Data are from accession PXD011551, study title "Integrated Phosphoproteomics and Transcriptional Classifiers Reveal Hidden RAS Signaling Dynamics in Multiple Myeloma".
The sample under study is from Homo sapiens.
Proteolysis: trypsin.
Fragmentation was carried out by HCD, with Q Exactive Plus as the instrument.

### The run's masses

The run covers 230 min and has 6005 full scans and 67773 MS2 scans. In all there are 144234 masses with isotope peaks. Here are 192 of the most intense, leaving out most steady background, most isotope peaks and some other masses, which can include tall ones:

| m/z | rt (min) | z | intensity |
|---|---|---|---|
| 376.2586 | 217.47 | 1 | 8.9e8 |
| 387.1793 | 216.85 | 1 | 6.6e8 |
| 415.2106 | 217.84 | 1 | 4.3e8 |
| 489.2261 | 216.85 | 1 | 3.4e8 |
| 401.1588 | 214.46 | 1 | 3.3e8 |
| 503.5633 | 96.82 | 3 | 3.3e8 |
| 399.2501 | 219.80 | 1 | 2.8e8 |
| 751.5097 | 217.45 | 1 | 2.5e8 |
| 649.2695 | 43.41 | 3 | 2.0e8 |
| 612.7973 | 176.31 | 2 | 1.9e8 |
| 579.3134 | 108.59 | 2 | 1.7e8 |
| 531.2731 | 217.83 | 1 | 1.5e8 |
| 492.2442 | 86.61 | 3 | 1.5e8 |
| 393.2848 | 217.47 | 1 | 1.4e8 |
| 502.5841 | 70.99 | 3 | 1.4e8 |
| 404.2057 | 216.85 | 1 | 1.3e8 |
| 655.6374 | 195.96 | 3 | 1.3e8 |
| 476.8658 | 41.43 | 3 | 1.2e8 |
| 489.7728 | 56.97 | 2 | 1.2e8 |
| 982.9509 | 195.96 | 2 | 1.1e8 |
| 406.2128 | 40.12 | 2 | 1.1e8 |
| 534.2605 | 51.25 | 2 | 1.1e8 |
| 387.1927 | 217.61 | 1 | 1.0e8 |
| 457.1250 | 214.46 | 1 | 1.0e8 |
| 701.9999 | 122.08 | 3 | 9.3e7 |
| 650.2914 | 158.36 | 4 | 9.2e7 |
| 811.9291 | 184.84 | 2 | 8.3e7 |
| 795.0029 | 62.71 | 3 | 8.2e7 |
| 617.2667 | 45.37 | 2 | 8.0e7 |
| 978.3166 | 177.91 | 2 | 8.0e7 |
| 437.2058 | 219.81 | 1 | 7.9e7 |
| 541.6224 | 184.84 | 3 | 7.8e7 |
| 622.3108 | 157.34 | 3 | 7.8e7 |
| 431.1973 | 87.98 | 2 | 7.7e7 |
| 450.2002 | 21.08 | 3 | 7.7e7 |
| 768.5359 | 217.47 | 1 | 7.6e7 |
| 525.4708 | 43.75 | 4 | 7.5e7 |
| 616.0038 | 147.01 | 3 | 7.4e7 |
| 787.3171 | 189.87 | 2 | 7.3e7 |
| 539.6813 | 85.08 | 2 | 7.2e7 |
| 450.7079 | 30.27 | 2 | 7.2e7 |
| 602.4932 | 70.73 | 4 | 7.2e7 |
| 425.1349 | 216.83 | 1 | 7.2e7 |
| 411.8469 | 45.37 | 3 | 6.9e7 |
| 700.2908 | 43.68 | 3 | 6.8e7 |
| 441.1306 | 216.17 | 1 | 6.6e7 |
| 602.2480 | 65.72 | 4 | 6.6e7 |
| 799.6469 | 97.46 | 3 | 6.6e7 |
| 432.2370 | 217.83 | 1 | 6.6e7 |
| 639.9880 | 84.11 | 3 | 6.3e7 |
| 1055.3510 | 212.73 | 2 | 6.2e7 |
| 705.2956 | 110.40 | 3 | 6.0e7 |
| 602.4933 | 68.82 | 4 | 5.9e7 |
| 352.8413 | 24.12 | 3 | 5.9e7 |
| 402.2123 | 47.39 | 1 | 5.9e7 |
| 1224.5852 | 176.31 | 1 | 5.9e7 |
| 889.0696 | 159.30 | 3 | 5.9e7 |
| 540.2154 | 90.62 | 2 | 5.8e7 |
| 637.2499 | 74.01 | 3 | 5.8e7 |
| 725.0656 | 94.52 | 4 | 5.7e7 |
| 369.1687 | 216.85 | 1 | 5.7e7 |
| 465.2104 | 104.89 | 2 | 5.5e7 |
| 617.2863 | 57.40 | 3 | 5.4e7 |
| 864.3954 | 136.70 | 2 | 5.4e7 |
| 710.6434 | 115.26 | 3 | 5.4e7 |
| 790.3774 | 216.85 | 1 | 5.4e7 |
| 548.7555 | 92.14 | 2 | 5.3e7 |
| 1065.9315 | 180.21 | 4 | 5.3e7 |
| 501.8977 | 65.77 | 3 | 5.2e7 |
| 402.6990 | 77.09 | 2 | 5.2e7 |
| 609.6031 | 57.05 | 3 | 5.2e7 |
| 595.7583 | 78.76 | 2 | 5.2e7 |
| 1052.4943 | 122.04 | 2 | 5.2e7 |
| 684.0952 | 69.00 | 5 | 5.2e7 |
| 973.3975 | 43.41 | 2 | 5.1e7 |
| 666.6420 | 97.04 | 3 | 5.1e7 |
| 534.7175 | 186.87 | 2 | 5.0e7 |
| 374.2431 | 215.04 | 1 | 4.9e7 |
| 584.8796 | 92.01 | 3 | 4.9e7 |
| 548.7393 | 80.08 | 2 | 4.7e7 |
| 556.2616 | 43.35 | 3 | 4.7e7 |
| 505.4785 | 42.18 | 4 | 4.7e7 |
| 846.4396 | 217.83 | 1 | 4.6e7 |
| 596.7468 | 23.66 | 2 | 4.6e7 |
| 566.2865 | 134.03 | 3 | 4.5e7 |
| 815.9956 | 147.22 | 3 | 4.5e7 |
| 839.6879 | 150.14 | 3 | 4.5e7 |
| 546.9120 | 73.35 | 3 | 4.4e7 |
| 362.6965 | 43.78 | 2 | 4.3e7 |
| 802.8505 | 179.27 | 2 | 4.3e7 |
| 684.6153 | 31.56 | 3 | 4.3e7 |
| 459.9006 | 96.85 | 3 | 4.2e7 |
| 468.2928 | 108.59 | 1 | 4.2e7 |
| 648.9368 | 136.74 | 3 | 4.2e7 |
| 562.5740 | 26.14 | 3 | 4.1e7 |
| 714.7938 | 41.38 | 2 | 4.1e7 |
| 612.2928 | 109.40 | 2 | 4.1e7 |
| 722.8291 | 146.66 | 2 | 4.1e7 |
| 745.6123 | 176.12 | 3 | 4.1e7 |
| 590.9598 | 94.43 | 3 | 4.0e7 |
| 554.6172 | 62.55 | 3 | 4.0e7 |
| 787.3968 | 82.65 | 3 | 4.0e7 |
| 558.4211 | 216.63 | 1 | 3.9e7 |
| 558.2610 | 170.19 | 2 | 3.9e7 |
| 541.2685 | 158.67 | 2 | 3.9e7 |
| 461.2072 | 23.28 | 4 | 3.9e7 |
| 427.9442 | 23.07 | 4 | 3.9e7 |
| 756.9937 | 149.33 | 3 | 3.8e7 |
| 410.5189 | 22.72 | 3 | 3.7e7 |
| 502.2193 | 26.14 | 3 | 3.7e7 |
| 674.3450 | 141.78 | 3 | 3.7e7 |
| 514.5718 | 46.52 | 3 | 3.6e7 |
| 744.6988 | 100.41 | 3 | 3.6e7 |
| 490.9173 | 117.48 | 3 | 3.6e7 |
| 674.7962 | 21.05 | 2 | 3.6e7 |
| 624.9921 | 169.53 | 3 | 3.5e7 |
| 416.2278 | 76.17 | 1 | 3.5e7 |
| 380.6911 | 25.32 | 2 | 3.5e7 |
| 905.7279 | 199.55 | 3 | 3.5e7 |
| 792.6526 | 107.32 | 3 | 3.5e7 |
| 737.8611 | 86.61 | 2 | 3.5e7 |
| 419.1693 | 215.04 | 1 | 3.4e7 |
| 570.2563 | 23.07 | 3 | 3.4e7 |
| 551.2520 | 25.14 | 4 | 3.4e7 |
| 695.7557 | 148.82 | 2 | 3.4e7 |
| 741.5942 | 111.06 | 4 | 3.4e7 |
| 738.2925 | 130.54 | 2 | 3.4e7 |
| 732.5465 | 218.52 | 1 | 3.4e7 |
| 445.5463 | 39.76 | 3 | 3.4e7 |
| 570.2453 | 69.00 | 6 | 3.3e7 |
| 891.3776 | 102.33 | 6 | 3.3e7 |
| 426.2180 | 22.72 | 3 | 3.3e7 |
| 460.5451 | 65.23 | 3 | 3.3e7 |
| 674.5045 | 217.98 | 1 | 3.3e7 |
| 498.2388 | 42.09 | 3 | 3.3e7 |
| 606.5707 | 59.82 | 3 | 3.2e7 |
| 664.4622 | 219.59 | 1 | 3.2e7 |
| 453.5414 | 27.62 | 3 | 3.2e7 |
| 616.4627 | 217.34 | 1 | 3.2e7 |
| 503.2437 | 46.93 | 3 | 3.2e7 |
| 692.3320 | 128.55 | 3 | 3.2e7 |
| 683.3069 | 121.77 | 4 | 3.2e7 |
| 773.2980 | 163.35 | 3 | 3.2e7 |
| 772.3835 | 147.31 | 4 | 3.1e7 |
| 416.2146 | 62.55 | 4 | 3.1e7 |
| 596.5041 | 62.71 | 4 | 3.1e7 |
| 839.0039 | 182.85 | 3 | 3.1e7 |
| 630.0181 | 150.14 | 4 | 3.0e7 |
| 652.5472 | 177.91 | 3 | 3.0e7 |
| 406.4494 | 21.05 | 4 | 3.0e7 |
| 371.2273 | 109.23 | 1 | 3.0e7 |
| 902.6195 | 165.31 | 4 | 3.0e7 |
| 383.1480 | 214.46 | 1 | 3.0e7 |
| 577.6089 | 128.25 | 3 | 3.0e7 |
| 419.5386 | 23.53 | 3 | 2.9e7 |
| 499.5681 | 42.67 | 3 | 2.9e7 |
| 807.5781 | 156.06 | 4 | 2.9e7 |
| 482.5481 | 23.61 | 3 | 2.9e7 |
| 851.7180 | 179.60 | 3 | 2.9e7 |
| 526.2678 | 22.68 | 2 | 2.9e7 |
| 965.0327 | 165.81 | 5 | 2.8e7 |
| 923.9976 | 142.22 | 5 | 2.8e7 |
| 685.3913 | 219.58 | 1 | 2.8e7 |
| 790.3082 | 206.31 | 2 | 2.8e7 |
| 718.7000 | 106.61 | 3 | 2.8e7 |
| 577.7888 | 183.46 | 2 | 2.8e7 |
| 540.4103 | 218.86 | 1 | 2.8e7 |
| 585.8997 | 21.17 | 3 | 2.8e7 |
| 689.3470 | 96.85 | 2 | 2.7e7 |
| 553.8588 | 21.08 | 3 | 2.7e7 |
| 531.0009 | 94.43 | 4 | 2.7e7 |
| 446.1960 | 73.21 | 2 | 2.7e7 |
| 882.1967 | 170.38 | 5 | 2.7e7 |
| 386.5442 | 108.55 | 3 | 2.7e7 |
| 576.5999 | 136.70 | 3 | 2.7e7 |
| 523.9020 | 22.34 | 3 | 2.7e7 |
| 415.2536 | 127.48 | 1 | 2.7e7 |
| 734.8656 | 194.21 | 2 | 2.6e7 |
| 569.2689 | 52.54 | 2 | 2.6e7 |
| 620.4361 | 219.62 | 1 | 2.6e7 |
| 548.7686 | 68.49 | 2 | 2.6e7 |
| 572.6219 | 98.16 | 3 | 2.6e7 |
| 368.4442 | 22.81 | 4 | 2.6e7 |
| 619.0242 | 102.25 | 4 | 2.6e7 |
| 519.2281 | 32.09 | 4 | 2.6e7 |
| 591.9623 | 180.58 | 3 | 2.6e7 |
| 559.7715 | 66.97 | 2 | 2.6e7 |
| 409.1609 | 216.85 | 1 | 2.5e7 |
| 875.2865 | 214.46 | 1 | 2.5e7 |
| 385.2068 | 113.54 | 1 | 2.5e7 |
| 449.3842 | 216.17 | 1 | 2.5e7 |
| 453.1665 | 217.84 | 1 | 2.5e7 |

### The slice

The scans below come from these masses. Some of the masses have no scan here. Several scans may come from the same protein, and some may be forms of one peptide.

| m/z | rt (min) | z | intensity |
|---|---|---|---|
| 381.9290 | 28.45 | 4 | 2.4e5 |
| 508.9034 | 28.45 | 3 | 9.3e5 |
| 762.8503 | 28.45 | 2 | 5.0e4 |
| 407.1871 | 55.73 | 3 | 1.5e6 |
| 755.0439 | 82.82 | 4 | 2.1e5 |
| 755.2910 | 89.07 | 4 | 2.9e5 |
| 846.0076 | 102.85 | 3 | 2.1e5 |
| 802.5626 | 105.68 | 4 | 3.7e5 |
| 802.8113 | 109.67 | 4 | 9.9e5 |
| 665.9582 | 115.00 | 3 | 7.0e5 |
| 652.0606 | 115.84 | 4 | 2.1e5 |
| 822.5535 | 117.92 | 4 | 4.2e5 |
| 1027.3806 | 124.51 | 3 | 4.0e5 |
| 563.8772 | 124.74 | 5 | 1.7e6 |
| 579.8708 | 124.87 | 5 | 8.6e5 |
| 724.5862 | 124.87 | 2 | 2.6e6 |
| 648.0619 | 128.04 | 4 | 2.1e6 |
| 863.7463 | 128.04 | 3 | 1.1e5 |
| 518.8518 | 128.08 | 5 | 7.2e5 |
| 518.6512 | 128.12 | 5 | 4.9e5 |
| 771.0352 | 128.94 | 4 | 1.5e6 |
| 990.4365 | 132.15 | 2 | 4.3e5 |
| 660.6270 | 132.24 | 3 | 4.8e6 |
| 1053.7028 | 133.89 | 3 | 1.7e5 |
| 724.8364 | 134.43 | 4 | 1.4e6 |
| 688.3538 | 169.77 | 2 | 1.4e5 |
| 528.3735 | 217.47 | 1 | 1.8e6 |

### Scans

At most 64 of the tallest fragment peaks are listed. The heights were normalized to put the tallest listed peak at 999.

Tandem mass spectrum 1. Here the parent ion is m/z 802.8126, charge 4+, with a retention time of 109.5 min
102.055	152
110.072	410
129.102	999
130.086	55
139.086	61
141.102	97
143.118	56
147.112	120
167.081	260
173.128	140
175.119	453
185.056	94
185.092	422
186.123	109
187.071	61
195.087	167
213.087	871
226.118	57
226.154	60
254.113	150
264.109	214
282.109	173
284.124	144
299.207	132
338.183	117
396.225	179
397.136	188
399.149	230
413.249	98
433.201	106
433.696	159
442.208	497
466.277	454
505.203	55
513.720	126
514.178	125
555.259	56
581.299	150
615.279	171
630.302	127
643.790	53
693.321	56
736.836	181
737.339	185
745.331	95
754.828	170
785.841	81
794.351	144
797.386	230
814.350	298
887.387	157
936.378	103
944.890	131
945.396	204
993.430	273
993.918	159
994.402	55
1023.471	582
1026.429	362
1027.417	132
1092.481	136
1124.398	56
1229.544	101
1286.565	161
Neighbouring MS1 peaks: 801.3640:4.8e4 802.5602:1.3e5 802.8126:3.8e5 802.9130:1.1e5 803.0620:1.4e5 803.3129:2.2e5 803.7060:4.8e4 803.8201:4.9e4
Sequence: KGLNGC[Carbamidomethyl]DS[Phospho]PDPDADDSVGHS[Phospho]PESEDKYR isolated at M+1
Chance of being right: 99%
Source protein: Myocyte-specific enhancer factor 2C (MEF2C, Q06413)
Matched peaks:
internal PD: 213.087
y8: 1023.471
y3: 466.277
y1: 175.119
internal PD-CO: 185.092
immonium H: 110.072
b10-H3PO4: 1026.429
b8-H3PO4: 814.350
y18-H3PO4²⁺: 993.430
internal DPDA: 399.149
y6: 797.386
y17-H3PO4²⁺ 13C: 945.396
y13-H3PO4²⁺ 13C: 737.339
y13-H3PO4²⁺: 736.836
b4-NH3: 396.225
y10-H3PO4²⁺: 615.279
internal GH: 195.087
y11-H3PO4: 1286.565
y16-H3PO4²⁺: 887.387
immonium E: 102.055
y4: 581.299
internal PDA: 284.124
y14-H3PO4²⁺: 794.351
y9-H3PO4: 1092.481
b3: 299.207
y17-H3PO4²⁺: 944.890
b6: 630.302
b10-H3PO4²⁺: 513.720
internal PDADD: 514.178
y2: 338.183
b2: 186.123
y16²⁺: 936.378
y10-H3PO4: 1229.544
b4: 413.249
b3-H2O²⁺: 141.102
b7: 745.331
y13²⁺: 785.841
internal DA: 187.071
y5-NH3: 693.321
b10: 1124.398
b9²⁺: 505.203
y11-H3PO4²⁺: 643.790

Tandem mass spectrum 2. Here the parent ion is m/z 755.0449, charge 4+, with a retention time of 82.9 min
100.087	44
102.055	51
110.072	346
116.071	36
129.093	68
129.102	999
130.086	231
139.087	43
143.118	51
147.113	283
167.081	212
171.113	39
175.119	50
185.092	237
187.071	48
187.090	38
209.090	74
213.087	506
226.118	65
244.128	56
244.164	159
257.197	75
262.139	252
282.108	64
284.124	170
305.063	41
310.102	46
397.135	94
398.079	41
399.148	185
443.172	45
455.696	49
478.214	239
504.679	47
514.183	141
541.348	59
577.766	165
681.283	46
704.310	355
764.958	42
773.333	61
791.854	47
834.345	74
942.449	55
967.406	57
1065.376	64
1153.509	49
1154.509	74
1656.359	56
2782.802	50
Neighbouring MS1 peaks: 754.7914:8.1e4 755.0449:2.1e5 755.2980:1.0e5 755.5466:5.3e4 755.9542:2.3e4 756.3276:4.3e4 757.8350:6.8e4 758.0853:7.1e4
Sequence: KKGLNGC[Carbamidomethyl]DS[Phospho]PDPDADDSVGHS[Phospho]PESEDK isolated at M+1
Chance of being right: 90%
Source protein: Myocyte-specific enhancer factor 2C (MEF2C, Q06413)
Matched peaks:
b2²⁺: 129.102
internal PD: 213.087
y6: 704.310
immonium H: 110.072
y1: 147.113
y2: 262.139
y4: 478.214
internal PD-CO: 185.092
y1-NH3: 130.086
internal DPDA: 399.148
internal PDA: 284.124
b11-H3PO4²⁺: 577.766
b2: 257.197
b11-H3PO4: 1154.509
b16-H3PO4²⁺: 834.345
y9: 1065.376
y7-H3PO4: 773.333
b5: 541.348
y9-H3PO4: 967.406
y2-H2O: 244.128
b9-H3PO4: 942.449
internal GL-CO: 143.118
immonium E: 102.055
y11-H3PO4: 1153.509
y8-H3PO4²⁺: 455.696
internal DA: 187.071
y8²⁺: 504.679
internal HS[Phospho]: 305.063
internal GL: 171.113
y3-H2O²⁺: 187.090

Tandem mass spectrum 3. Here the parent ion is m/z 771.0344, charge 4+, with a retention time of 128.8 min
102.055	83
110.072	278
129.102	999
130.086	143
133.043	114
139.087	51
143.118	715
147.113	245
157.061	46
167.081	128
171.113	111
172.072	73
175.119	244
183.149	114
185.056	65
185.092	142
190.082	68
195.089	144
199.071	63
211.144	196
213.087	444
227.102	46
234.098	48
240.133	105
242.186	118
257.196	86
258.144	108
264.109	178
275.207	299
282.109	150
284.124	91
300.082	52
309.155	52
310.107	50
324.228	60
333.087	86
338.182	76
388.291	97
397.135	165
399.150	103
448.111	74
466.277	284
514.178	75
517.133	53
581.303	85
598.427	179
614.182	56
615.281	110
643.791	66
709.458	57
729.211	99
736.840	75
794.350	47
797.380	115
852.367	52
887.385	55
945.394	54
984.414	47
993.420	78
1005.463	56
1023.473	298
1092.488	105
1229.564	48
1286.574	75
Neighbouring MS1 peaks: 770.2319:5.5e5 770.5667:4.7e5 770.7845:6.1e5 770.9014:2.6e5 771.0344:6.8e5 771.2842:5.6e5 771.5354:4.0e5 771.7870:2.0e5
Sequence: GLNGC[Carbamidomethyl]DS[Phospho]PDPDADDSVGHS[Phospho]PESEDKYR isolated at M+2
Chance of being right: 90%
Source protein: Myocyte-specific enhancer factor 2C (MEF2C, Q06413)
Matched peaks:
a2: 143.118
y8: 1023.473
y3: 466.277
immonium H: 110.072
y1: 175.119
y6: 797.380
immonium C(cam): 133.043
b2: 171.113
y10-H3PO4²⁺: 615.281
y9-H3PO4: 1092.488
internal DPDA: 399.150
internal PDA: 284.124
internal GC[Carbamidomethyl]D: 333.087
y4: 581.303
immonium E: 102.055
y18-H3PO4²⁺: 993.420
y2: 338.182
internal PDADD: 514.178
y13-H3PO4²⁺: 736.840
y11-H3PO4: 1286.574
y11-H3PO4²⁺: 643.791
y8-H2O: 1005.463
y16-H3PO4²⁺: 887.385
y10-H3PO4: 1229.564
y14-H3PO4²⁺: 794.350

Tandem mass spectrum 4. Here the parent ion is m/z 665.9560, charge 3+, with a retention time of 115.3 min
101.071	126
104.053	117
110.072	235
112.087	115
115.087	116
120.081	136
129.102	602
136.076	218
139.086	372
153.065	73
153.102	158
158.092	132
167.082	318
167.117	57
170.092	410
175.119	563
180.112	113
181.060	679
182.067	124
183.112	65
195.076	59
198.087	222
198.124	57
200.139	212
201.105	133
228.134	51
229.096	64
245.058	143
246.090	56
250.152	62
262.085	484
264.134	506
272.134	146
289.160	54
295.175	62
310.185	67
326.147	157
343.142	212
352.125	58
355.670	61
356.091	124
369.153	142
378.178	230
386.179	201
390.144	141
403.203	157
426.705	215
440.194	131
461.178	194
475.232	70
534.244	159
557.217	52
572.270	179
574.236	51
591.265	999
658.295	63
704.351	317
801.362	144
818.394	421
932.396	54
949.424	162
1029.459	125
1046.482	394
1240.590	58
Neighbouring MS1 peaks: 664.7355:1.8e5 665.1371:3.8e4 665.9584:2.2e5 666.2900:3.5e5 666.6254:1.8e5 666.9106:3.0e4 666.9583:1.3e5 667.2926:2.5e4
Sequence: NM[Oxidation]QAKS[Phospho]PPPMNLGMNNR
Chance of being right: 99%
Source protein: Myocyte-specific enhancer factor 2C (MEF2C, Q06413)
Matched peaks:
y5: 591.265
y1: 175.119
b2: 262.085
y7: 818.394
y9: 1046.482
y6: 704.351
b7-H3PO4²⁺: 378.178
b2-CH4SO: 198.087
b8-H3PO4²⁺: 426.705
internal AK: 200.139
internal PMN: 343.142
y3-NH3: 386.179
b4: 461.178
y10²⁺: 572.270
y8: 949.424
y4: 534.244
y3: 403.203
b3-CH4SO: 326.147
y2-NH3: 272.134
y7-NH3: 801.362
b2-NH3: 245.058
b3: 390.144
y1-NH3: 158.092
internal PPMN: 440.194
immonium Q: 101.071
y9-NH3: 1029.459
immonium M: 104.053
immonium R-NH3: 112.087
b9-H3PO4²⁺: 475.232
b6-H3PO4: 658.295
y11: 1240.590
internal MN: 246.090
y2: 289.160
y8-NH3: 932.396
internal NL: 228.134
y5-NH3: 574.236

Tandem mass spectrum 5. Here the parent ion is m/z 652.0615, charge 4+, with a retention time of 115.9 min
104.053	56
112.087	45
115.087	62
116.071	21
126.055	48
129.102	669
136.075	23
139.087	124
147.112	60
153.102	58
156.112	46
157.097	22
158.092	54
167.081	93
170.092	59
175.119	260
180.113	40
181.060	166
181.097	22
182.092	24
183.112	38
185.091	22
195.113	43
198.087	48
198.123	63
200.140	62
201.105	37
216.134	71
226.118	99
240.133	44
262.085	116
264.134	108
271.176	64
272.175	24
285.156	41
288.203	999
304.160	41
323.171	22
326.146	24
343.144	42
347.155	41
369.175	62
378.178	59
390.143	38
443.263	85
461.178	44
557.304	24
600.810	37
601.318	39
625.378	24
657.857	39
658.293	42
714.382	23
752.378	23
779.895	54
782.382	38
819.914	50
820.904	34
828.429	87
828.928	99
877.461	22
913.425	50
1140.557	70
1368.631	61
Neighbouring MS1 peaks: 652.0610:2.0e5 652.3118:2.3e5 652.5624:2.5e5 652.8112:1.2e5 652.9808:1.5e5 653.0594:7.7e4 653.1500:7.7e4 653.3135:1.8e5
Against scan 4, the neutral mass is about 609.37 Da heavier. Recurring here: scan 4's b2, b3, b4 and y1.
Sequence: NM[Oxidation]QAKS[Phospho]PPPMNLGMNNRKPDLR
Chance of being right: 99%
Source protein: Myocyte-specific enhancer factor 2C (MEF2C, Q06413)
Matched peaks:
y2: 288.203
y1: 175.119
b2: 262.085
y14²⁺ 13C: 828.928
y14²⁺: 828.429
y2-NH3: 271.176
b7-H3PO4²⁺: 378.178
immonium M: 104.053
y13²⁺: 779.895
y1-NH3: 158.092
y14-NH3²⁺: 819.914
b2-CH4SO: 198.087
immonium R-NH3: 112.087
b4: 461.178
internal PMN: 343.144
b6-H3PO4: 658.293
internal NLG: 285.156
y10²⁺ 13C: 601.318
b3: 390.143
y10²⁺: 600.810
b3-CH4SO: 326.146
y12²⁺: 714.382

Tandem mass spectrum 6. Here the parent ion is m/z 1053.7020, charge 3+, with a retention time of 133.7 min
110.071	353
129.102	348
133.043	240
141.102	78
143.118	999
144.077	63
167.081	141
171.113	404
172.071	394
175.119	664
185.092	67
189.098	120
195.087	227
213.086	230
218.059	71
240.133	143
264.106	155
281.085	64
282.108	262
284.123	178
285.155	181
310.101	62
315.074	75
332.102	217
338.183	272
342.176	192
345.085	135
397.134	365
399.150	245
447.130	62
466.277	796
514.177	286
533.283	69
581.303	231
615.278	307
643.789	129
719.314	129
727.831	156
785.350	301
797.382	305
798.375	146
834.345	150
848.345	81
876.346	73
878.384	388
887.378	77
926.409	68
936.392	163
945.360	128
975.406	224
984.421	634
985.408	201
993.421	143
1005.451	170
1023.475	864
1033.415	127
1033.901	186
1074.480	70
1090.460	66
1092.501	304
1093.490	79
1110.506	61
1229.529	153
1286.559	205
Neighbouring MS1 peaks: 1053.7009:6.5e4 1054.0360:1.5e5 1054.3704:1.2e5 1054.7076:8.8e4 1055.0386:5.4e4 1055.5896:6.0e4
Sequence: unknown

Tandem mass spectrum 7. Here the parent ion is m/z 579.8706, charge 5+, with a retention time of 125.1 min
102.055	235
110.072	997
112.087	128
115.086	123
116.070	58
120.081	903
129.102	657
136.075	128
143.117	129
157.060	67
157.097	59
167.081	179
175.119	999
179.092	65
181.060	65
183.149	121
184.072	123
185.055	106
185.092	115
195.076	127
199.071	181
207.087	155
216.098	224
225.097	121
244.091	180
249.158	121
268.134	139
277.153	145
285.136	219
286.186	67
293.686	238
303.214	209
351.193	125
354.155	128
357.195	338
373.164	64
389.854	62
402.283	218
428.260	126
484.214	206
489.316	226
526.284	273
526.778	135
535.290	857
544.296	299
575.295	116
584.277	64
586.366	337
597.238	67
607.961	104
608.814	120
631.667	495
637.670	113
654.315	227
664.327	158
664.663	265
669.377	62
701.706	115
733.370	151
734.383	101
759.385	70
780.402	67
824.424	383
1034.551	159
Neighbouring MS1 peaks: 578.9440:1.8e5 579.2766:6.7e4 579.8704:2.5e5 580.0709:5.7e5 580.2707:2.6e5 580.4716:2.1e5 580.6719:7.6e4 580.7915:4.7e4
Sequence: NEFHS[Phospho]PIGLTRPSPDERES[Phospho]PSVKR
Chance of being right: 75%
Competing matches: NEFHS[Phospho]PIGLTRPS[Phospho]PDERESPSVKR, probability 10%; something else, probability 15%
Too few site-determining ions to place the modification firmly.
Source protein: Myocyte-specific enhancer factor 2C (MEF2C, Q06413)
Matched peaks for the leading candidate:
y1: 175.119
immonium H: 110.072
immonium F: 120.081
y9-H3PO4²⁺: 535.290
y5: 586.366
y17³⁺ 13C: 664.663
y5²⁺: 293.686
immonium E: 102.055
y4: 489.316
a2: 216.098
internal FH: 285.136
y3: 402.283
y2: 303.214
b2: 244.091
internal PS-H2O: 167.081
y17³⁺: 664.327
y13-H3PO4²⁺: 733.370
immonium R-NH3: 112.087
internal GLTR: 428.260
internal PS: 185.092
b5-H3PO4: 597.238
y2-NH3: 286.186
y9²⁺: 584.277
y9³⁺: 389.854
internal PS-CO: 157.097

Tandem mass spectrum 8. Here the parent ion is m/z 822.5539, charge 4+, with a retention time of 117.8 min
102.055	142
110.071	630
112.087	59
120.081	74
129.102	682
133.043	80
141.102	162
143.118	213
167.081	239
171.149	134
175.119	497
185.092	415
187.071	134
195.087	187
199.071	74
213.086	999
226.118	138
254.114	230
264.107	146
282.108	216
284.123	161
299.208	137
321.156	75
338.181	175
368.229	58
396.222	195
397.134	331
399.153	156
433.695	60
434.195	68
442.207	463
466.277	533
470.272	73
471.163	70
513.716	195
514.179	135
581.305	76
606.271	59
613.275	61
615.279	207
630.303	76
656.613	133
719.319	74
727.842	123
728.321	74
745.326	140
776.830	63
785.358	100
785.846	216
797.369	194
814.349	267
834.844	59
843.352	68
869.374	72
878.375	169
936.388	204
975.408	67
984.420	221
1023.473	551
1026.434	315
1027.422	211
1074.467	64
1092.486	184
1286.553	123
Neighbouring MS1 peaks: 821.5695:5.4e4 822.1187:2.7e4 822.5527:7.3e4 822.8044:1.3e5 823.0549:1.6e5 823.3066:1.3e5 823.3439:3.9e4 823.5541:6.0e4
Sequence: no reliable match

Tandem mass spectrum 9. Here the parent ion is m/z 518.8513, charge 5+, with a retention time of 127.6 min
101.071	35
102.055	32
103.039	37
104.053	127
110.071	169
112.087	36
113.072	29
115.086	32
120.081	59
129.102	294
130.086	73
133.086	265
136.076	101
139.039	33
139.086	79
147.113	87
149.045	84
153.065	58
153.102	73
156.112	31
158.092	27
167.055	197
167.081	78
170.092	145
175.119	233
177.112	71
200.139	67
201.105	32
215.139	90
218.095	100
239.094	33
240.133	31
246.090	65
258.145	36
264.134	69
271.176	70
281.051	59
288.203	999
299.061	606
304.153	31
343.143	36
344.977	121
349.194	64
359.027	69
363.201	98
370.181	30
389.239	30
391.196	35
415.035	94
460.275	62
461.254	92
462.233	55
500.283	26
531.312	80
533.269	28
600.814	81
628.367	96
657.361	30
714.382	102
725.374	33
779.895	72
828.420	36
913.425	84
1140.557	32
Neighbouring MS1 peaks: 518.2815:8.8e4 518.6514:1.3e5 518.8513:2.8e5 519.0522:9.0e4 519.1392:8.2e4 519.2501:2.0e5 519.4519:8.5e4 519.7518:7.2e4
Sequence: NMQAKS[Phospho]PPPMNLGMNNRKPDLR isolated at M+1
Chance of being right: 99%
Source protein: Myocyte-specific enhancer factor 2C (MEF2C, Q06413)
Matched peaks:
y2: 288.203
y1: 175.119
immonium M: 104.053
y12²⁺: 714.382
a2: 218.095
y5: 628.367
y10²⁺: 600.814
y13²⁺: 779.895
y2-NH3: 271.176
b2: 246.090
y14²⁺: 828.420
internal PMN: 343.143
immonium R-NH3: 112.087
immonium Q: 101.071
b7-H3PO4²⁺: 370.181
y11²⁺: 657.361
y1-NH3: 158.092
y4: 500.283

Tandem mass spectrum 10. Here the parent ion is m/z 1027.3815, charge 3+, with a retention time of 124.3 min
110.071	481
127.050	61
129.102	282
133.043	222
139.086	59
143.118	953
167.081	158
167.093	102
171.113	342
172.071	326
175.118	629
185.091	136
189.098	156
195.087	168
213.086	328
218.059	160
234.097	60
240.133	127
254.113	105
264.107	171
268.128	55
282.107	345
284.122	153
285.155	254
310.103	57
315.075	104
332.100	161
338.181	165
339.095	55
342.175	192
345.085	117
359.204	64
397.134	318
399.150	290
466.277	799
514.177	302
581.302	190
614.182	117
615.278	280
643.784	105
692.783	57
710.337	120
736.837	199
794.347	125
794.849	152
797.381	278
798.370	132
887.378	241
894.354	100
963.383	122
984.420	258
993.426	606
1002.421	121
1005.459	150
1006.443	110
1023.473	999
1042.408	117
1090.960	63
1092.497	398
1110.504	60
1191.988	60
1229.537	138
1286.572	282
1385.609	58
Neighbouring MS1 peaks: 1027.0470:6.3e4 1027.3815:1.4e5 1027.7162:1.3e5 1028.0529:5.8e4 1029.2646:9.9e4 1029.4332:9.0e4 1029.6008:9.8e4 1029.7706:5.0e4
Sequence: GLNGC[Carbamidomethyl]DS[Phospho]PDPDADDSVGHS[Phospho]PESEDKYR isolated at M+1
Chance of being right: 99%
Source protein: Myocyte-specific enhancer factor 2C (MEF2C, Q06413)
Matched peaks:
y8: 1023.473
a2: 143.118
y3: 466.277
y1: 175.118
y18-H3PO4²⁺: 993.426
immonium H: 110.071
y9-H3PO4: 1092.497
b2: 171.113
internal PD: 213.086
internal NG: 172.071
internal PDADD: 514.177
internal DPDA: 399.150
y11-H3PO4: 1286.572
y10-H3PO4²⁺: 615.278
y6: 797.381
b3: 285.155
y16-H3PO4²⁺: 887.378
immonium C(cam): 133.043
y13-H3PO4²⁺: 736.837
b4: 342.175
y4: 581.302
internal GH: 195.087
y2: 338.181
internal NGC[Carbamidomethyl]: 332.100
internal GC[Carbamidomethyl]: 218.059
internal PDA: 284.122
y14-H3PO4²⁺ 13C: 794.849
y8-H2O: 1005.459
y10-H3PO4: 1229.537
internal PD-CO: 185.091
y14-H3PO4²⁺: 794.347
y5: 710.337
y18²⁺: 1042.408
y8-NH3: 1006.443
y11-H3PO4²⁺: 643.784
internal GH-CO: 167.093
y11²⁺: 692.783
b3-NH3: 268.128

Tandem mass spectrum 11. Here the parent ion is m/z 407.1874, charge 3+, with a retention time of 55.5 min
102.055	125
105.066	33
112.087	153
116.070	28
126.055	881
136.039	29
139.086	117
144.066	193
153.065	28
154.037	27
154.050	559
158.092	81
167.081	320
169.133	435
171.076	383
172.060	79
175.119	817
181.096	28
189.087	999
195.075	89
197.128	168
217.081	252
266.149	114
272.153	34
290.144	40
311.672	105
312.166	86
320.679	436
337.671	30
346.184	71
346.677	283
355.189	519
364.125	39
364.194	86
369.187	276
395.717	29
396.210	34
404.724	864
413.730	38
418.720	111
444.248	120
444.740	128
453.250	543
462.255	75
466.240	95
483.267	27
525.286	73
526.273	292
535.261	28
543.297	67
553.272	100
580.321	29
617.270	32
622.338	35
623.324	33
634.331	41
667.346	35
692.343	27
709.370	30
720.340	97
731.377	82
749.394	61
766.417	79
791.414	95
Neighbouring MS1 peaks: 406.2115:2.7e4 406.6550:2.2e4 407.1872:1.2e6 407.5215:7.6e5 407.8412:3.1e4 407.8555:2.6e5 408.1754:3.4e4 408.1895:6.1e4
Sequence: SEPVS[Phospho]PPRDR
Chance of being right: 99%
Source protein: Myocyte-specific enhancer factor 2C (MEF2C, Q06413)
Matched peaks:
a2: 189.087
y7-H3PO4²⁺: 404.724
y1: 175.119
y8-H3PO4²⁺: 453.250
y6-H3PO4²⁺: 355.189
y5²⁺: 320.679
internal PV-CO: 169.133
y4-NH3: 526.273
internal PRD: 369.187
b2: 217.081
internal PV: 197.128
immonium R-NH3: 112.087
immonium E: 102.055
y5-H2O²⁺: 311.672
internal PPRD: 466.240
y5-NH3²⁺: 312.166
y1-NH3: 158.092
y4-H2O: 525.286
y4: 543.297
y2: 290.144
internal PVS[Phospho]: 364.125
y5-H2O: 622.338
y4²⁺: 272.153
y5-NH3: 623.324
y6-H3PO4: 709.370

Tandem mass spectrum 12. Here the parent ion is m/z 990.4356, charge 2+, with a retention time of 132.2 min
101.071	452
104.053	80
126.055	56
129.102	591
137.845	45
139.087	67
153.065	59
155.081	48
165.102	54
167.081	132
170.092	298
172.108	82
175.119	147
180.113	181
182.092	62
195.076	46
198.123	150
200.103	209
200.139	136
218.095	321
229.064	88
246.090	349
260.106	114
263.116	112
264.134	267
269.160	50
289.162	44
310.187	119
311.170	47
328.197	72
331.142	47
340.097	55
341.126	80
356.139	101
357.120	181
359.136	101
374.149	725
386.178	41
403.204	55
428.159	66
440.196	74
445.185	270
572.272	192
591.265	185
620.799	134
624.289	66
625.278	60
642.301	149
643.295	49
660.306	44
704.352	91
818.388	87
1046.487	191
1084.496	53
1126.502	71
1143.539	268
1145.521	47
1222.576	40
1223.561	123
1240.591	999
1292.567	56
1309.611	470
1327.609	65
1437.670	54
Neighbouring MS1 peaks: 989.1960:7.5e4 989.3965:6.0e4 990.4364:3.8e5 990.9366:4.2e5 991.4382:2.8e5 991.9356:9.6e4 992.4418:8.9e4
Compared with scan 4, the neutral mass is about 15.99 Da lighter. Recurring here: scan 4's y2, y3, y5, y6, y7, y9, y10²⁺ and y11. Moved by the same mass: scan 4's b2 to 246.090, b3 to 374.149, b4 to 445.185.
Sequence: NMQAKS[Phospho]PPPMNLGMNNR
Chance of being right: 99%
Source protein: Myocyte-specific enhancer factor 2C (MEF2C, Q06413)
Matched peaks:
y11: 1240.591
b3: 374.149
y12-H3PO4: 1309.611
immonium Q: 101.071
b2: 246.090
a2: 218.095
b4: 445.185
y10: 1143.539
internal QA: 200.103
y10²⁺: 572.272
y9: 1046.487
y5: 591.265
b3-NH3: 357.120
b6-H3PO4: 642.301
y1: 175.119
internal AK: 200.139
y11²⁺: 620.799
y11-NH3: 1223.561
internal MQ: 260.106
b3-H2O: 356.139
y6: 704.352
b2-NH3: 229.064
y7: 818.388
internal QA-CO: 172.108
immonium M: 104.053
internal PPMN: 440.196
internal QAK: 328.197
y10-NH3: 1126.502
b4-NH3: 428.159
y3: 403.204
internal MQA: 331.142
y2: 289.162
y3-NH3: 386.178

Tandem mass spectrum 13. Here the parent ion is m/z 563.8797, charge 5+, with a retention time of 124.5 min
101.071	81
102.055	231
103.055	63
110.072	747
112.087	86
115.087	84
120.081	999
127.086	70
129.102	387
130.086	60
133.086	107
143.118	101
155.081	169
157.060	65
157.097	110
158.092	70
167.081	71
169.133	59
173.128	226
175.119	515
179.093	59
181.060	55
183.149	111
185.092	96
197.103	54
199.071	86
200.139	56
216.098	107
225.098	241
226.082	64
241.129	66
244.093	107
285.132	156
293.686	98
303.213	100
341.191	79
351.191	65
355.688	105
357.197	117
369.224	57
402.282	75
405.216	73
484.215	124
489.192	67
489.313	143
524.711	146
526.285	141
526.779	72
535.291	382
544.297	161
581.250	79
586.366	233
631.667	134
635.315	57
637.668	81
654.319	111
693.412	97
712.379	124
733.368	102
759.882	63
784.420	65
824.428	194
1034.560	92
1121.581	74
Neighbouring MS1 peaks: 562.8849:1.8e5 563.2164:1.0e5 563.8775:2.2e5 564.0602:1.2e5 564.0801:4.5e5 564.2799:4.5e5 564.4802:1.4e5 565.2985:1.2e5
Sequence: NEFHS[Phospho]PIGLTRPSPDERESPSVKR
Chance of being right: 35%
Competing matches: NEFHSPIGLTRPS[Phospho]PDERESPSVKR, probability 30%; NEFHSPIGLTRPSPDERES[Phospho]PSVKR, probability 25%
Too few site-determining ions to place the modification firmly.
Source protein: Myocyte-specific enhancer factor 2C (MEF2C, Q06413)
Matched peaks for the leading candidate:
immonium F: 120.081
immonium H: 110.072
y1: 175.119
y9-H2O²⁺: 535.291
y5: 586.366
immonium E: 102.055
y9²⁺: 544.297
internal FH: 285.132
y4: 489.313
internal PS-CO: 157.097
a2: 216.098
b2: 244.093
y13-H2O²⁺: 733.368
y2: 303.213
y5²⁺: 293.686
internal PS: 185.092
immonium R-NH3: 112.087
y17³⁺: 637.668
internal RPS: 341.191
y3: 402.282
internal PS-H2O: 167.081
y1-NH3: 158.092
b2-H2O: 226.082

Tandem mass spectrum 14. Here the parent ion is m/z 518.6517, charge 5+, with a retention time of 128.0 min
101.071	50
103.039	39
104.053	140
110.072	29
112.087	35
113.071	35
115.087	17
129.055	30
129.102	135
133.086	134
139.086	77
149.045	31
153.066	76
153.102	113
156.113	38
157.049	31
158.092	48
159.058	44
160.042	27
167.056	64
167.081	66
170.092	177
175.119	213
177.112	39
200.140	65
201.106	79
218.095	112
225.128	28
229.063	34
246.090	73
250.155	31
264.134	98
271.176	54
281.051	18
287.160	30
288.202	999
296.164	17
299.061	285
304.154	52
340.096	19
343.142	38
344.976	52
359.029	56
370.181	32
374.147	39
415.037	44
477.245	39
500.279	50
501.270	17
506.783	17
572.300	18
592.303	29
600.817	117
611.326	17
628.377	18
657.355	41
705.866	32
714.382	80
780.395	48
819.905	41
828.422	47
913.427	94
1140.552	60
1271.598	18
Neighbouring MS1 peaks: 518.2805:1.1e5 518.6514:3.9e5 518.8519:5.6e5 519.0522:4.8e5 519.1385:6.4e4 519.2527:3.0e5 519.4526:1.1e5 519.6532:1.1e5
Relative to scan 5, the neutral mass is about 15.99 Da lighter. Recurring here: that scan's y1, y2, y10²⁺, y12²⁺ and y14²⁺. Shifted by that mass: that scan's b2 to 246.090, b3 to 374.147.
Sequence: NMQAKS[Phospho]PPPMNLGMNNRKPDLR
Chance of being right: 99%
Source protein: Myocyte-specific enhancer factor 2C (MEF2C, Q06413)
Matched peaks:
y2: 288.202
y1: 175.119
immonium M: 104.053
y10²⁺: 600.817
a2: 218.095
y12²⁺: 714.382
b2: 246.090
internal AK: 200.140
y2-NH3: 271.176
y4: 500.279
immonium Q: 101.071
y1-NH3: 158.092
y14²⁺: 828.422
y11²⁺: 657.355
y14-NH3²⁺: 819.905
b3: 374.147
internal PMN: 343.142
immonium R-NH3: 112.087
b2-NH3: 229.063
y12-NH3²⁺: 705.866
b7-H3PO4²⁺: 370.181
y10-NH3²⁺: 592.303
y5: 628.377
y9²⁺: 572.300
y8²⁺: 506.783

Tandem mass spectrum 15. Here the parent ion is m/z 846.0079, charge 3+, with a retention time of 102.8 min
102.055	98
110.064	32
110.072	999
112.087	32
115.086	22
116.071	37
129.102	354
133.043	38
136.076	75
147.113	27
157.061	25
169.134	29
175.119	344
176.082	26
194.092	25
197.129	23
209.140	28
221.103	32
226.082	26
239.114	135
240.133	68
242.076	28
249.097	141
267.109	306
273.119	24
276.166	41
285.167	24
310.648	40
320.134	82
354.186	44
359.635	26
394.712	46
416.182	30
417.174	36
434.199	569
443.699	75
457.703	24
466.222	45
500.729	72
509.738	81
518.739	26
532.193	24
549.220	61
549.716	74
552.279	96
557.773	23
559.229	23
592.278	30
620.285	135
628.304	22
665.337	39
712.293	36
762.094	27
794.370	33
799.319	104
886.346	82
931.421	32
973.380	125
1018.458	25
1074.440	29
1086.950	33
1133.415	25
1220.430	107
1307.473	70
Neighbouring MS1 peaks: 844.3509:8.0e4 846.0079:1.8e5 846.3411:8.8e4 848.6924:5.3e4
Sequence: HEAGRS[Phospho]PVDSLSSC[Carbamidomethyl]SSSYDGSDR
Chance of being right: 99%
Source protein: Myocyte-specific enhancer factor 2C (MEF2C, Q06413)
Matched peaks:
immonium H: 110.072
y4: 434.199
y1: 175.119
b2: 267.109
b2-H2O: 249.097
b6-H3PO4: 620.285
a2: 239.114
y9: 973.380
y11: 1220.430
y7: 799.319
immonium E: 102.055
y8: 886.346
b3-H2O: 320.134
b10-H3PO4²⁺: 509.738
immonium Y: 136.076
b10-H2O²⁺: 549.716
y12: 1307.473
y5: 549.220
b9-H3PO4²⁺: 466.222
b6-H3PO4²⁺: 310.648
immonium C(cam): 133.043
y4-NH3: 417.174
y6: 712.293
immonium R-NH3: 112.087
b9-H3PO4: 931.421
y4-H2O: 416.182
internal PV-CO: 169.134
b6²⁺: 359.635
y10: 1133.415
b10-H3PO4: 1018.458
b8²⁺: 457.703
y2-NH3: 273.119
internal AGR: 285.167
y5-NH3: 532.193
internal PV: 197.129

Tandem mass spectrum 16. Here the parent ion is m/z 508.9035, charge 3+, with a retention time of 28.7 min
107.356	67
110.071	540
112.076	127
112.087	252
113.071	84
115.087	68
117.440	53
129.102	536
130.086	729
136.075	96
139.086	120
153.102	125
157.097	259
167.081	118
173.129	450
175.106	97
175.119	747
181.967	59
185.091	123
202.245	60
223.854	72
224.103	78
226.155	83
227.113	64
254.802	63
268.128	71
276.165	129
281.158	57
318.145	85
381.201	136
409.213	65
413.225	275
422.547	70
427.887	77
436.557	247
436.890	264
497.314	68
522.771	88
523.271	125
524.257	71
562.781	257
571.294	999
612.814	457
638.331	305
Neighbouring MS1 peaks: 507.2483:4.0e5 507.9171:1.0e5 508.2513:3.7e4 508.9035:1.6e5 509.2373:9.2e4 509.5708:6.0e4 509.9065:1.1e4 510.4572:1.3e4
Sequence: TTT[Phospho]PSRYPQHTR
Chance of being right: 90%
Source protein: Myocyte-specific enhancer factor 2C (MEF2C, Q06413)
Matched peaks:
y9²⁺: 571.294
y1: 175.119
immonium H: 110.071
y10-H3PO4²⁺: 612.814
y5: 638.331
y3: 413.225
y9-NH3²⁺: 562.781
immonium R-NH3: 112.087
y9³⁺: 381.201
y2: 276.165
y4-H2O: 523.271
b2-H2O: 185.091
a2: 175.106
immonium Y: 136.075
y8²⁺: 522.771
y4-NH3: 524.257

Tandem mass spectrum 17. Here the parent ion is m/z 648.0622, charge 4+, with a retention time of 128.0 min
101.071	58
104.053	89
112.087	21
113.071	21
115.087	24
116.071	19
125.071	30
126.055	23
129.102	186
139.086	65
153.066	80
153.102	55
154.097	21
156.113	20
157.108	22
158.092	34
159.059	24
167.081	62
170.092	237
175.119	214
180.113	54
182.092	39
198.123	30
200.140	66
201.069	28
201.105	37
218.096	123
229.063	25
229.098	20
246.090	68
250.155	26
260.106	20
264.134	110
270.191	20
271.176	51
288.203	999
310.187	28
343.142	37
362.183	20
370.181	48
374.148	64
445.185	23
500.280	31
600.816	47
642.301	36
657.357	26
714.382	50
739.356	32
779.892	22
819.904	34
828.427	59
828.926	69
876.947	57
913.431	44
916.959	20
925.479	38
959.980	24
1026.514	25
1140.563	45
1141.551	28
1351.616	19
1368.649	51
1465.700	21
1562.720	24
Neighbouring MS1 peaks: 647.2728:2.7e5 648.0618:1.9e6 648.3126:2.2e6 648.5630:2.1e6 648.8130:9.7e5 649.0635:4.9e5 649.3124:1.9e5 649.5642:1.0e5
Same neutral mass as scan 14, at another charge and at about the same time. Shared peaks include that scan's b3, y1, y2, y4, y10²⁺, y11²⁺, y12²⁺ and y14²⁺.
Sequence: NMQAKS[Phospho]PPPMNLGMNNRKPDLR
Chance of being right: 99%
Source protein: Myocyte-specific enhancer factor 2C (MEF2C, Q06413)
Matched peaks:
y2: 288.203
y1: 175.119
a2: 218.096
immonium M: 104.053
y14²⁺ 13C: 828.926
b2: 246.090
internal AK: 200.140
b3: 374.148
y14²⁺: 828.427
immonium Q: 101.071
y15²⁺: 876.947
y2-NH3: 271.176
y12²⁺: 714.382
b7-H3PO4²⁺: 370.181
y10²⁺: 600.816
y16²⁺: 925.479
internal PMN: 343.142
internal PM-CO: 201.105
b6-H3PO4: 642.301
y14-NH3²⁺: 819.904
y1-NH3: 158.092
y19³⁺: 739.356
y4: 500.280
y11²⁺: 657.357
b2-NH3: 229.063
y17-H3PO4²⁺: 959.980
b4: 445.185
y13²⁺: 779.892
y1-H2O: 157.108
immonium R-NH3: 112.087
y16-NH3²⁺: 916.959
internal MQ: 260.106
internal PM: 229.098
y2-H2O: 270.191

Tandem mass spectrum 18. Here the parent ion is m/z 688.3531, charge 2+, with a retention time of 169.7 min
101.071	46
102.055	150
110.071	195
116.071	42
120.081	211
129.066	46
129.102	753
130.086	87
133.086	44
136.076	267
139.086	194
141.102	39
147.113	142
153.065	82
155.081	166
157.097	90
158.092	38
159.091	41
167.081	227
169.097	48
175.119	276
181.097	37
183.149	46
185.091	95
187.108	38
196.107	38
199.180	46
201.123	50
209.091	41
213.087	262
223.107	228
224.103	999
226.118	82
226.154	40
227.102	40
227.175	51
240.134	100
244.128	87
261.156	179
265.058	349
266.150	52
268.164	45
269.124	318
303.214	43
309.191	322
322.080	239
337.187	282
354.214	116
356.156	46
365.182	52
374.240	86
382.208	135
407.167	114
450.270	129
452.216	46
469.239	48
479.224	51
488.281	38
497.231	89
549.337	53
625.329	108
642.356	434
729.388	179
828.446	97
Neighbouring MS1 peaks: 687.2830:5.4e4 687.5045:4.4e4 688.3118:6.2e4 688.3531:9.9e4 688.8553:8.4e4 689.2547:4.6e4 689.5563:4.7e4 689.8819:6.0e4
Sequence: S[Phospho]PGLLVSPGNLNK
Chance of being right: 99%
Source protein: Myocyte-specific enhancer factor 2C (MEF2C, Q06413)
Matched peaks:
b3-H3PO4: 224.103
y1-H2O: 129.102
y6: 642.356
b2: 265.058
internal PGN: 269.124
b4-H3PO4: 337.187
b3: 322.080
b2-H3PO4: 167.081
y2: 261.156
y7: 729.388
internal PG: 155.081
y1: 147.113
internal PGNL: 382.208
b5-H3PO4: 450.270
y6-NH3: 625.329
internal SP: 185.091
internal SP-CO: 157.097
y2-NH3: 244.128
y1-NH3: 130.086
y3: 374.240
b6-H3PO4: 549.337
internal LL: 227.175
internal VS-H2O: 169.097
internal SPGN: 356.156
internal LL-CO: 199.180
internal PGL: 268.164
y4: 488.281
internal VS: 187.108

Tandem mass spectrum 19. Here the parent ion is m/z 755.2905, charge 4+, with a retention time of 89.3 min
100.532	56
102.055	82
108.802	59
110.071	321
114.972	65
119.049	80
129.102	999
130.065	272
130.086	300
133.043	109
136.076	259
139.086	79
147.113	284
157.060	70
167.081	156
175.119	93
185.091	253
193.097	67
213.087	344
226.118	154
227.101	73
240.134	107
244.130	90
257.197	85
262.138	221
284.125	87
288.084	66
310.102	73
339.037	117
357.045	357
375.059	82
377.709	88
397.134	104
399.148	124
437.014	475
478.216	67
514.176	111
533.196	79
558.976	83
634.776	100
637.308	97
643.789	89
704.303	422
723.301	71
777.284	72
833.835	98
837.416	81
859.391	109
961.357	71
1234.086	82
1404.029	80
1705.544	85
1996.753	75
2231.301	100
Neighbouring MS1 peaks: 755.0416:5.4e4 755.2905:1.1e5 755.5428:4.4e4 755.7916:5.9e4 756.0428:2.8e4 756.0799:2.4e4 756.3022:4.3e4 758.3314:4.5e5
Sequence: KKGLN[Deamidated]GC[Carbamidomethyl]DS[Phospho]PDPDADDSVGHS[Phospho]PESEDK isolated at M+1
Chance of being right: 90%
Source protein: Myocyte-specific enhancer factor 2C (MEF2C, Q06413)
Matched peaks:
b2²⁺: 129.102
y6: 704.303
immonium H: 110.071
y1-NH3: 130.086
y1: 147.113
y2: 262.138
internal DPDA: 399.148
internal PDADD: 514.176
immonium C(cam): 133.043
y12-H3PO4²⁺: 634.776
y16-H3PO4²⁺: 833.835
y2-H2O: 244.130
internal PDA: 284.125
b2: 257.197
immonium E: 102.055
y9²⁺: 533.196
y4: 478.216

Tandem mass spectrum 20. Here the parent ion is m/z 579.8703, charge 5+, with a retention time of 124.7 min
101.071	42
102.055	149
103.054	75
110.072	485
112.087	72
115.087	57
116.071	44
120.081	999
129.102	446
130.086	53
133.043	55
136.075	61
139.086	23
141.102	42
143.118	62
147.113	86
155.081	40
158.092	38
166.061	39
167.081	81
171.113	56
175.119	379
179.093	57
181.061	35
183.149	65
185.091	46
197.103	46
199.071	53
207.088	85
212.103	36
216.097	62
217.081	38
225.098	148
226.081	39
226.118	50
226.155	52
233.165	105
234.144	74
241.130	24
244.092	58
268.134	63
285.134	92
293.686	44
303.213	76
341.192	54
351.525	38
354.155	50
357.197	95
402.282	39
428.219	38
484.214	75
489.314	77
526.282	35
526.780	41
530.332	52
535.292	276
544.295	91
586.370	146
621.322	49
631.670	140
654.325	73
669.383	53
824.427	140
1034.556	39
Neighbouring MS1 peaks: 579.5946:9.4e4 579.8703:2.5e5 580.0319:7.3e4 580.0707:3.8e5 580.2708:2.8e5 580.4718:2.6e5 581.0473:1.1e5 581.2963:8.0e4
Sequence: NEFHS[Phospho]PIGLTRPSPDERES[Phospho]PSVKR
Chance of being right: 50%
Competing matches: NEFHS[Phospho]PIGLTRPS[Phospho]PDERESPSVKR, probability 25%; NEFHSPIGLTRPS[Phospho]PDERES[Phospho]PSVKR, probability 5%; NEFHS[Phospho]PIGLT[Phospho]RPSPDERESPSVKR, probability 5%
Too few site-determining ions to place the modification firmly.
Source protein: Myocyte-specific enhancer factor 2C (MEF2C, Q06413)
Matched peaks for the leading candidate:
immonium F: 120.081
immonium H: 110.072
y1: 175.119
y9-H3PO4²⁺: 535.292
immonium E: 102.055
y5: 586.370
internal FH: 285.134
internal PS-H2O: 167.081
y4: 489.314
y2: 303.213
immonium R-NH3: 112.087
internal IG-CO: 143.118
a2: 216.097
b2: 244.092
internal IG: 171.113
internal RPS: 341.192
internal PS: 185.091
y5²⁺: 293.686
y3: 402.282
b2-H2O: 226.081
y1-NH3: 158.092

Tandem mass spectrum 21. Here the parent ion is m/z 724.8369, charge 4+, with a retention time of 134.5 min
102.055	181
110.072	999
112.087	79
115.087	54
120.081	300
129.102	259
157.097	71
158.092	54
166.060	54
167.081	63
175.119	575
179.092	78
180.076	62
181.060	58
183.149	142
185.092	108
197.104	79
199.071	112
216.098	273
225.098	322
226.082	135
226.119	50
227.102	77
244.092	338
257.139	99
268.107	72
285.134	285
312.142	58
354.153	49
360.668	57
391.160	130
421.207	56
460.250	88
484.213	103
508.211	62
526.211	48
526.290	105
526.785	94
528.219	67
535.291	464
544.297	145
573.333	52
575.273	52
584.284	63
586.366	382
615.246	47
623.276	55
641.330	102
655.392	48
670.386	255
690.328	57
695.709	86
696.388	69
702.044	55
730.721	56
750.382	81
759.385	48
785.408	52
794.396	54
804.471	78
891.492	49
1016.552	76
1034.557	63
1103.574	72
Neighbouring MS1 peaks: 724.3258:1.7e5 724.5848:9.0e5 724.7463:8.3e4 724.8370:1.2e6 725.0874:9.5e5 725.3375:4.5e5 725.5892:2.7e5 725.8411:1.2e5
Sequence: NEFHSPIGLTRPS[Phospho]PDERES[Phospho]PSVKR isolated at M+1
Chance of being right: 70%
Competing matches: NEFHS[Phospho]PIGLTRPSPDERES[Phospho]PSVKR isolated at M+1, probability 15%; NEFHSPIGLT[Phospho]RPSPDERES[Phospho]PSVKR isolated at M+1, probability 5%
Too few site-determining ions to place the modification firmly.
Source protein: Myocyte-specific enhancer factor 2C (MEF2C, Q06413)
Matched peaks for the leading candidate:
immonium H: 110.072
y1: 175.119
y9-H3PO4²⁺: 535.291
y5: 586.366
b2: 244.092
internal HS: 225.098
immonium F: 120.081
internal FH: 285.134
a2: 216.098
immonium E: 102.055
b2-H2O: 226.082
b3: 391.160
internal SP: 185.092
y11-H3PO4²⁺: 641.330
internal FH-CO: 257.139
immonium R-NH3: 112.087
internal HS-CO: 197.104
internal SP-CO: 157.097
b4: 528.219
y9²⁺: 584.284
internal SP-H2O: 167.081
y1-NH3: 158.092
y9-H2O²⁺: 575.273
y6-H3PO4: 655.392
b5: 615.246

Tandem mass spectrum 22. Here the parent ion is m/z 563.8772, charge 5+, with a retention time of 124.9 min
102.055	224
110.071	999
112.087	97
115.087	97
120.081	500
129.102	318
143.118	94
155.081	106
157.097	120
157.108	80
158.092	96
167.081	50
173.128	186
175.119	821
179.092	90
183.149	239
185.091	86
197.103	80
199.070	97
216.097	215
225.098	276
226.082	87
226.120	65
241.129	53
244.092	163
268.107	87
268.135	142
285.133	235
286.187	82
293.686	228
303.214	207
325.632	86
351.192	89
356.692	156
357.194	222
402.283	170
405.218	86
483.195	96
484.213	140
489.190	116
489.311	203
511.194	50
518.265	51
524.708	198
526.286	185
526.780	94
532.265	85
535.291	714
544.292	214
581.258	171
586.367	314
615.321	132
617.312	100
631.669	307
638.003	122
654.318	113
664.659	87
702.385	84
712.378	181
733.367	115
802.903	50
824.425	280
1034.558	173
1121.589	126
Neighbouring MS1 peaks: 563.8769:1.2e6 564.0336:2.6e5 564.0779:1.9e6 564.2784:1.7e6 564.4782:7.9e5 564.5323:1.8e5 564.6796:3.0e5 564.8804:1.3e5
Sequence: NEFHSPIGLTRPSPDERES[Phospho]PSVKR
Chance of being right: 40%
Competing matches: NEFHSPIGLTRPS[Phospho]PDERESPSVKR, probability 25%; NEFHS[Phospho]PIGLTRPSPDERESPSVKR, probability 20%
Too few site-determining ions to place the modification firmly.
Source protein: Myocyte-specific enhancer factor 2C (MEF2C, Q06413)
Matched peaks for the leading candidate:
immonium H: 110.071
y1: 175.119
y9-H3PO4²⁺: 535.291
immonium F: 120.081
y5: 586.367
internal HS: 225.098
internal FH: 285.133
y5²⁺: 293.686
immonium E: 102.055
a2: 216.097
y2: 303.214
y4: 489.311
y3: 402.283
b2: 244.092
internal SP-CO: 157.097
y13-H3PO4²⁺: 733.367
immonium R-NH3: 112.087
y1-NH3: 158.092
b2-H2O: 226.082
internal SP: 185.091
y2-NH3: 286.187
internal HS-CO: 197.103
y1-H2O: 157.108
internal SP-H2O: 167.081
b4-NH3: 511.194

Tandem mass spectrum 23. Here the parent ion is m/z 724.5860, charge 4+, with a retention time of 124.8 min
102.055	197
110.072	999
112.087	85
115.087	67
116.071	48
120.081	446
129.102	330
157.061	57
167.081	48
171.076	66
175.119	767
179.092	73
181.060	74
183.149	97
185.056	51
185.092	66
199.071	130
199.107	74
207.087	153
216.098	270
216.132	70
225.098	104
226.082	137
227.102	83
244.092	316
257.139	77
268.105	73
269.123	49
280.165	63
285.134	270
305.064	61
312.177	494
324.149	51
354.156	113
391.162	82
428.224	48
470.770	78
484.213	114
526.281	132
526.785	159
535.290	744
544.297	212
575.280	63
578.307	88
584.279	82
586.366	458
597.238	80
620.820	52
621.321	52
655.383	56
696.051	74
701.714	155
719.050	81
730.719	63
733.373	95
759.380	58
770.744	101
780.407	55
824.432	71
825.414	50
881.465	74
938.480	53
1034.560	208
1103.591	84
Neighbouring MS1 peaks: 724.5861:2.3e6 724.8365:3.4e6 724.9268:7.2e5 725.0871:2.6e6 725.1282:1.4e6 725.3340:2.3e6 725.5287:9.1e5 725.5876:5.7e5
Sequence: NEFHS[Phospho]PIGLTRPSPDERES[Phospho]PSVKR
Chance of being right: 80%
Competing matches: something else, probability 20%
Source protein: Myocyte-specific enhancer factor 2C (MEF2C, Q06413), if the peptide is right
Matched peaks:
immonium H: 110.072
y1: 175.119
y9-H3PO4²⁺: 535.290
y5: 586.366
immonium F: 120.081
b2: 244.092
a2: 216.098
internal FH: 285.134
immonium E: 102.055
b2-H2O: 226.082
y13-H3PO4²⁺: 733.373
immonium R-NH3: 112.087
b3: 391.162
y9²⁺: 584.279
b5-H3PO4: 597.238
y8-H3PO4²⁺: 470.770
internal FH-CO: 257.139
internal PS: 185.092
internal HS[Phospho]: 305.064
y6-H3PO4: 655.383
internal PS-H2O: 167.081

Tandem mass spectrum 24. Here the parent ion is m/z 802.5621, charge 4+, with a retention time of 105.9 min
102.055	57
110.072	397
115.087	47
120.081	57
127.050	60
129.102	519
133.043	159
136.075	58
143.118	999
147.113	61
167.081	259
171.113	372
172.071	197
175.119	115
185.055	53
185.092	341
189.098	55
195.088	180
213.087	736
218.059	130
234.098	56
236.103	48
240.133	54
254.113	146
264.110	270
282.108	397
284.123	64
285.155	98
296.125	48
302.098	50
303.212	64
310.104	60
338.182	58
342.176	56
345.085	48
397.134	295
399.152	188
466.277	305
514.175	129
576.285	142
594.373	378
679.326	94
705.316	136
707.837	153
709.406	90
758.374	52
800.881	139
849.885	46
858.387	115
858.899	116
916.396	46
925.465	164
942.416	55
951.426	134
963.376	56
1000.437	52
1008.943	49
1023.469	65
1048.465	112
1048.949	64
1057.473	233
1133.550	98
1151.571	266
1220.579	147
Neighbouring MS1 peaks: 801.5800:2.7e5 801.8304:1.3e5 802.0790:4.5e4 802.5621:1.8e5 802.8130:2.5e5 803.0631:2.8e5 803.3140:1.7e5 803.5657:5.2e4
Sequence: GLNGC[Carbamidomethyl]DS[Phospho]PDPDADDSVGHS[Phospho]PESEDKYRK
Chance of being right: 99%
Source protein: Myocyte-specific enhancer factor 2C (MEF2C, Q06413)
Matched peaks:
a2: 143.118
internal PD: 213.087
y1-H2O: 129.102
immonium H: 110.072
y4: 594.373
b2: 171.113
internal PD-CO: 185.092
y3: 466.277
y9: 1151.571
y19-H3PO4²⁺: 1057.473
internal NG: 172.071
internal DPDA: 399.152
internal GH: 195.088
y7: 925.465
immonium C(cam): 133.043
y12-H3PO4²⁺: 707.837
y10-H3PO4: 1220.579
y9²⁺: 576.285
y14-H3PO4²⁺: 800.881
y17-H3PO4²⁺: 951.426
internal GC[Carbamidomethyl]: 218.059
internal PDADD: 514.175
y15-H3PO4²⁺: 858.387
b3: 285.155
y9-H2O: 1133.550
y11-H3PO4²⁺: 679.326
y5: 709.406
y2: 303.212
internal PDA: 284.123
y18-H2O²⁺: 1048.949
y1: 147.113
immonium Y: 136.075
immonium E: 102.055
b4: 342.176
y17²⁺: 1000.437
internal DAD: 302.098
y18-H3PO4²⁺: 1008.943
y14²⁺: 849.885

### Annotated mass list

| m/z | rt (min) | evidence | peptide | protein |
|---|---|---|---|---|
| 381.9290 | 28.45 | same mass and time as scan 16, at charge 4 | TTT[Phospho]PSRYPQHTR | MEF2C |
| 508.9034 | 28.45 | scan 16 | TTT[Phospho]PSRYPQHTR | MEF2C |
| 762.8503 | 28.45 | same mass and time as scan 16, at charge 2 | TTT[Phospho]PSRYPQHTR | MEF2C |
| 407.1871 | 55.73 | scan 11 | SEPVS[Phospho]PPRDR | MEF2C |
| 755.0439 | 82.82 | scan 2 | KKGLNGC[Carbamidomethyl]DS[Phospho]PDPDADDSVGHS[Phospho]PESEDK isolated at M+1 | MEF2C |
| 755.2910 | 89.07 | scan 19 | KKGLN[Deamidated]GC[Carbamidomethyl]DS[Phospho]PDPDADDSVGHS[Phospho]PESEDK isolated at M+1 | MEF2C |
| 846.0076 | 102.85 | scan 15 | HEAGRS[Phospho]PVDSLSSC[Carbamidomethyl]SSSYDGSDR | MEF2C |
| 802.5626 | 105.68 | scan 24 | GLNGC[Carbamidomethyl]DS[Phospho]PDPDADDSVGHS[Phospho]PESEDKYRK | MEF2C |
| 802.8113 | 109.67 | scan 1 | KGLNGC[Carbamidomethyl]DS[Phospho]PDPDADDSVGHS[Phospho]PESEDKYR isolated at M+1 | MEF2C |
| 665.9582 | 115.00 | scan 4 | NM[Oxidation]QAKS[Phospho]PPPMNLGMNNR | MEF2C |
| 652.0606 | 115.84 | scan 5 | NM[Oxidation]QAKS[Phospho]PPPMNLGMNNRKPDLR | MEF2C |
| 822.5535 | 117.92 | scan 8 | unassigned | - |
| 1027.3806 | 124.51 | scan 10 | GLNGC[Carbamidomethyl]DS[Phospho]PDPDADDSVGHS[Phospho]PESEDKYR isolated at M+1 | MEF2C |
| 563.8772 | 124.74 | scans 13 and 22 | NEFHSPIGLTRPSPDERES[Phospho]PSVKR (site uncertain) | MEF2C |
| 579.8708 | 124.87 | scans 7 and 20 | NEFHS[Phospho]PIGLTRPSPDERES[Phospho]PSVKR (site uncertain) | MEF2C |
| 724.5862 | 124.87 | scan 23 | NEFHS[Phospho]PIGLTRPSPDERES[Phospho]PSVKR (uncertain) | MEF2C, if the peptide is right |
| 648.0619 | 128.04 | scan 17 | NMQAKS[Phospho]PPPMNLGMNNRKPDLR | MEF2C |
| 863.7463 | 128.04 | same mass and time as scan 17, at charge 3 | NMQAKS[Phospho]PPPMNLGMNNRKPDLR | MEF2C |
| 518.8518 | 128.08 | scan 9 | NMQAKS[Phospho]PPPMNLGMNNRKPDLR isolated at M+1 | MEF2C |
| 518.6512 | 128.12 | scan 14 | NMQAKS[Phospho]PPPMNLGMNNRKPDLR | MEF2C |
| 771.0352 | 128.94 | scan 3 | GLNGC[Carbamidomethyl]DS[Phospho]PDPDADDSVGHS[Phospho]PESEDKYR isolated at M+2 | MEF2C |
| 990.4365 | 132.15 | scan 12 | NMQAKS[Phospho]PPPMNLGMNNR | MEF2C |
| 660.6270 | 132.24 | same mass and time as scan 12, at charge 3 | NMQAKS[Phospho]PPPMNLGMNNR | MEF2C |
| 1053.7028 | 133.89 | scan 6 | unassigned | - |
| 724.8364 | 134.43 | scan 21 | NEFHSPIGLTRPS[Phospho]PDERES[Phospho]PSVKR isolated at M+1 (site uncertain) | MEF2C |
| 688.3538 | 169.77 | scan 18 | S[Phospho]PGLLVSPGNLNK | MEF2C |
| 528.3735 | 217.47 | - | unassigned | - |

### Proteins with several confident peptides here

- Scans 1, 2, 3, 4, 5, 7, 9, 10, 11, 12, 13, 14, 15, 16, 17, 18, 19, 20, 21, 22 and 24: 11 peptides of Myocyte-specific enhancer factor 2C (MEF2C, Q06413). These scans cover residues 90-119, 222-256, 392-436 and 441-464 of its 473 residues. Scan 23 may belong here too.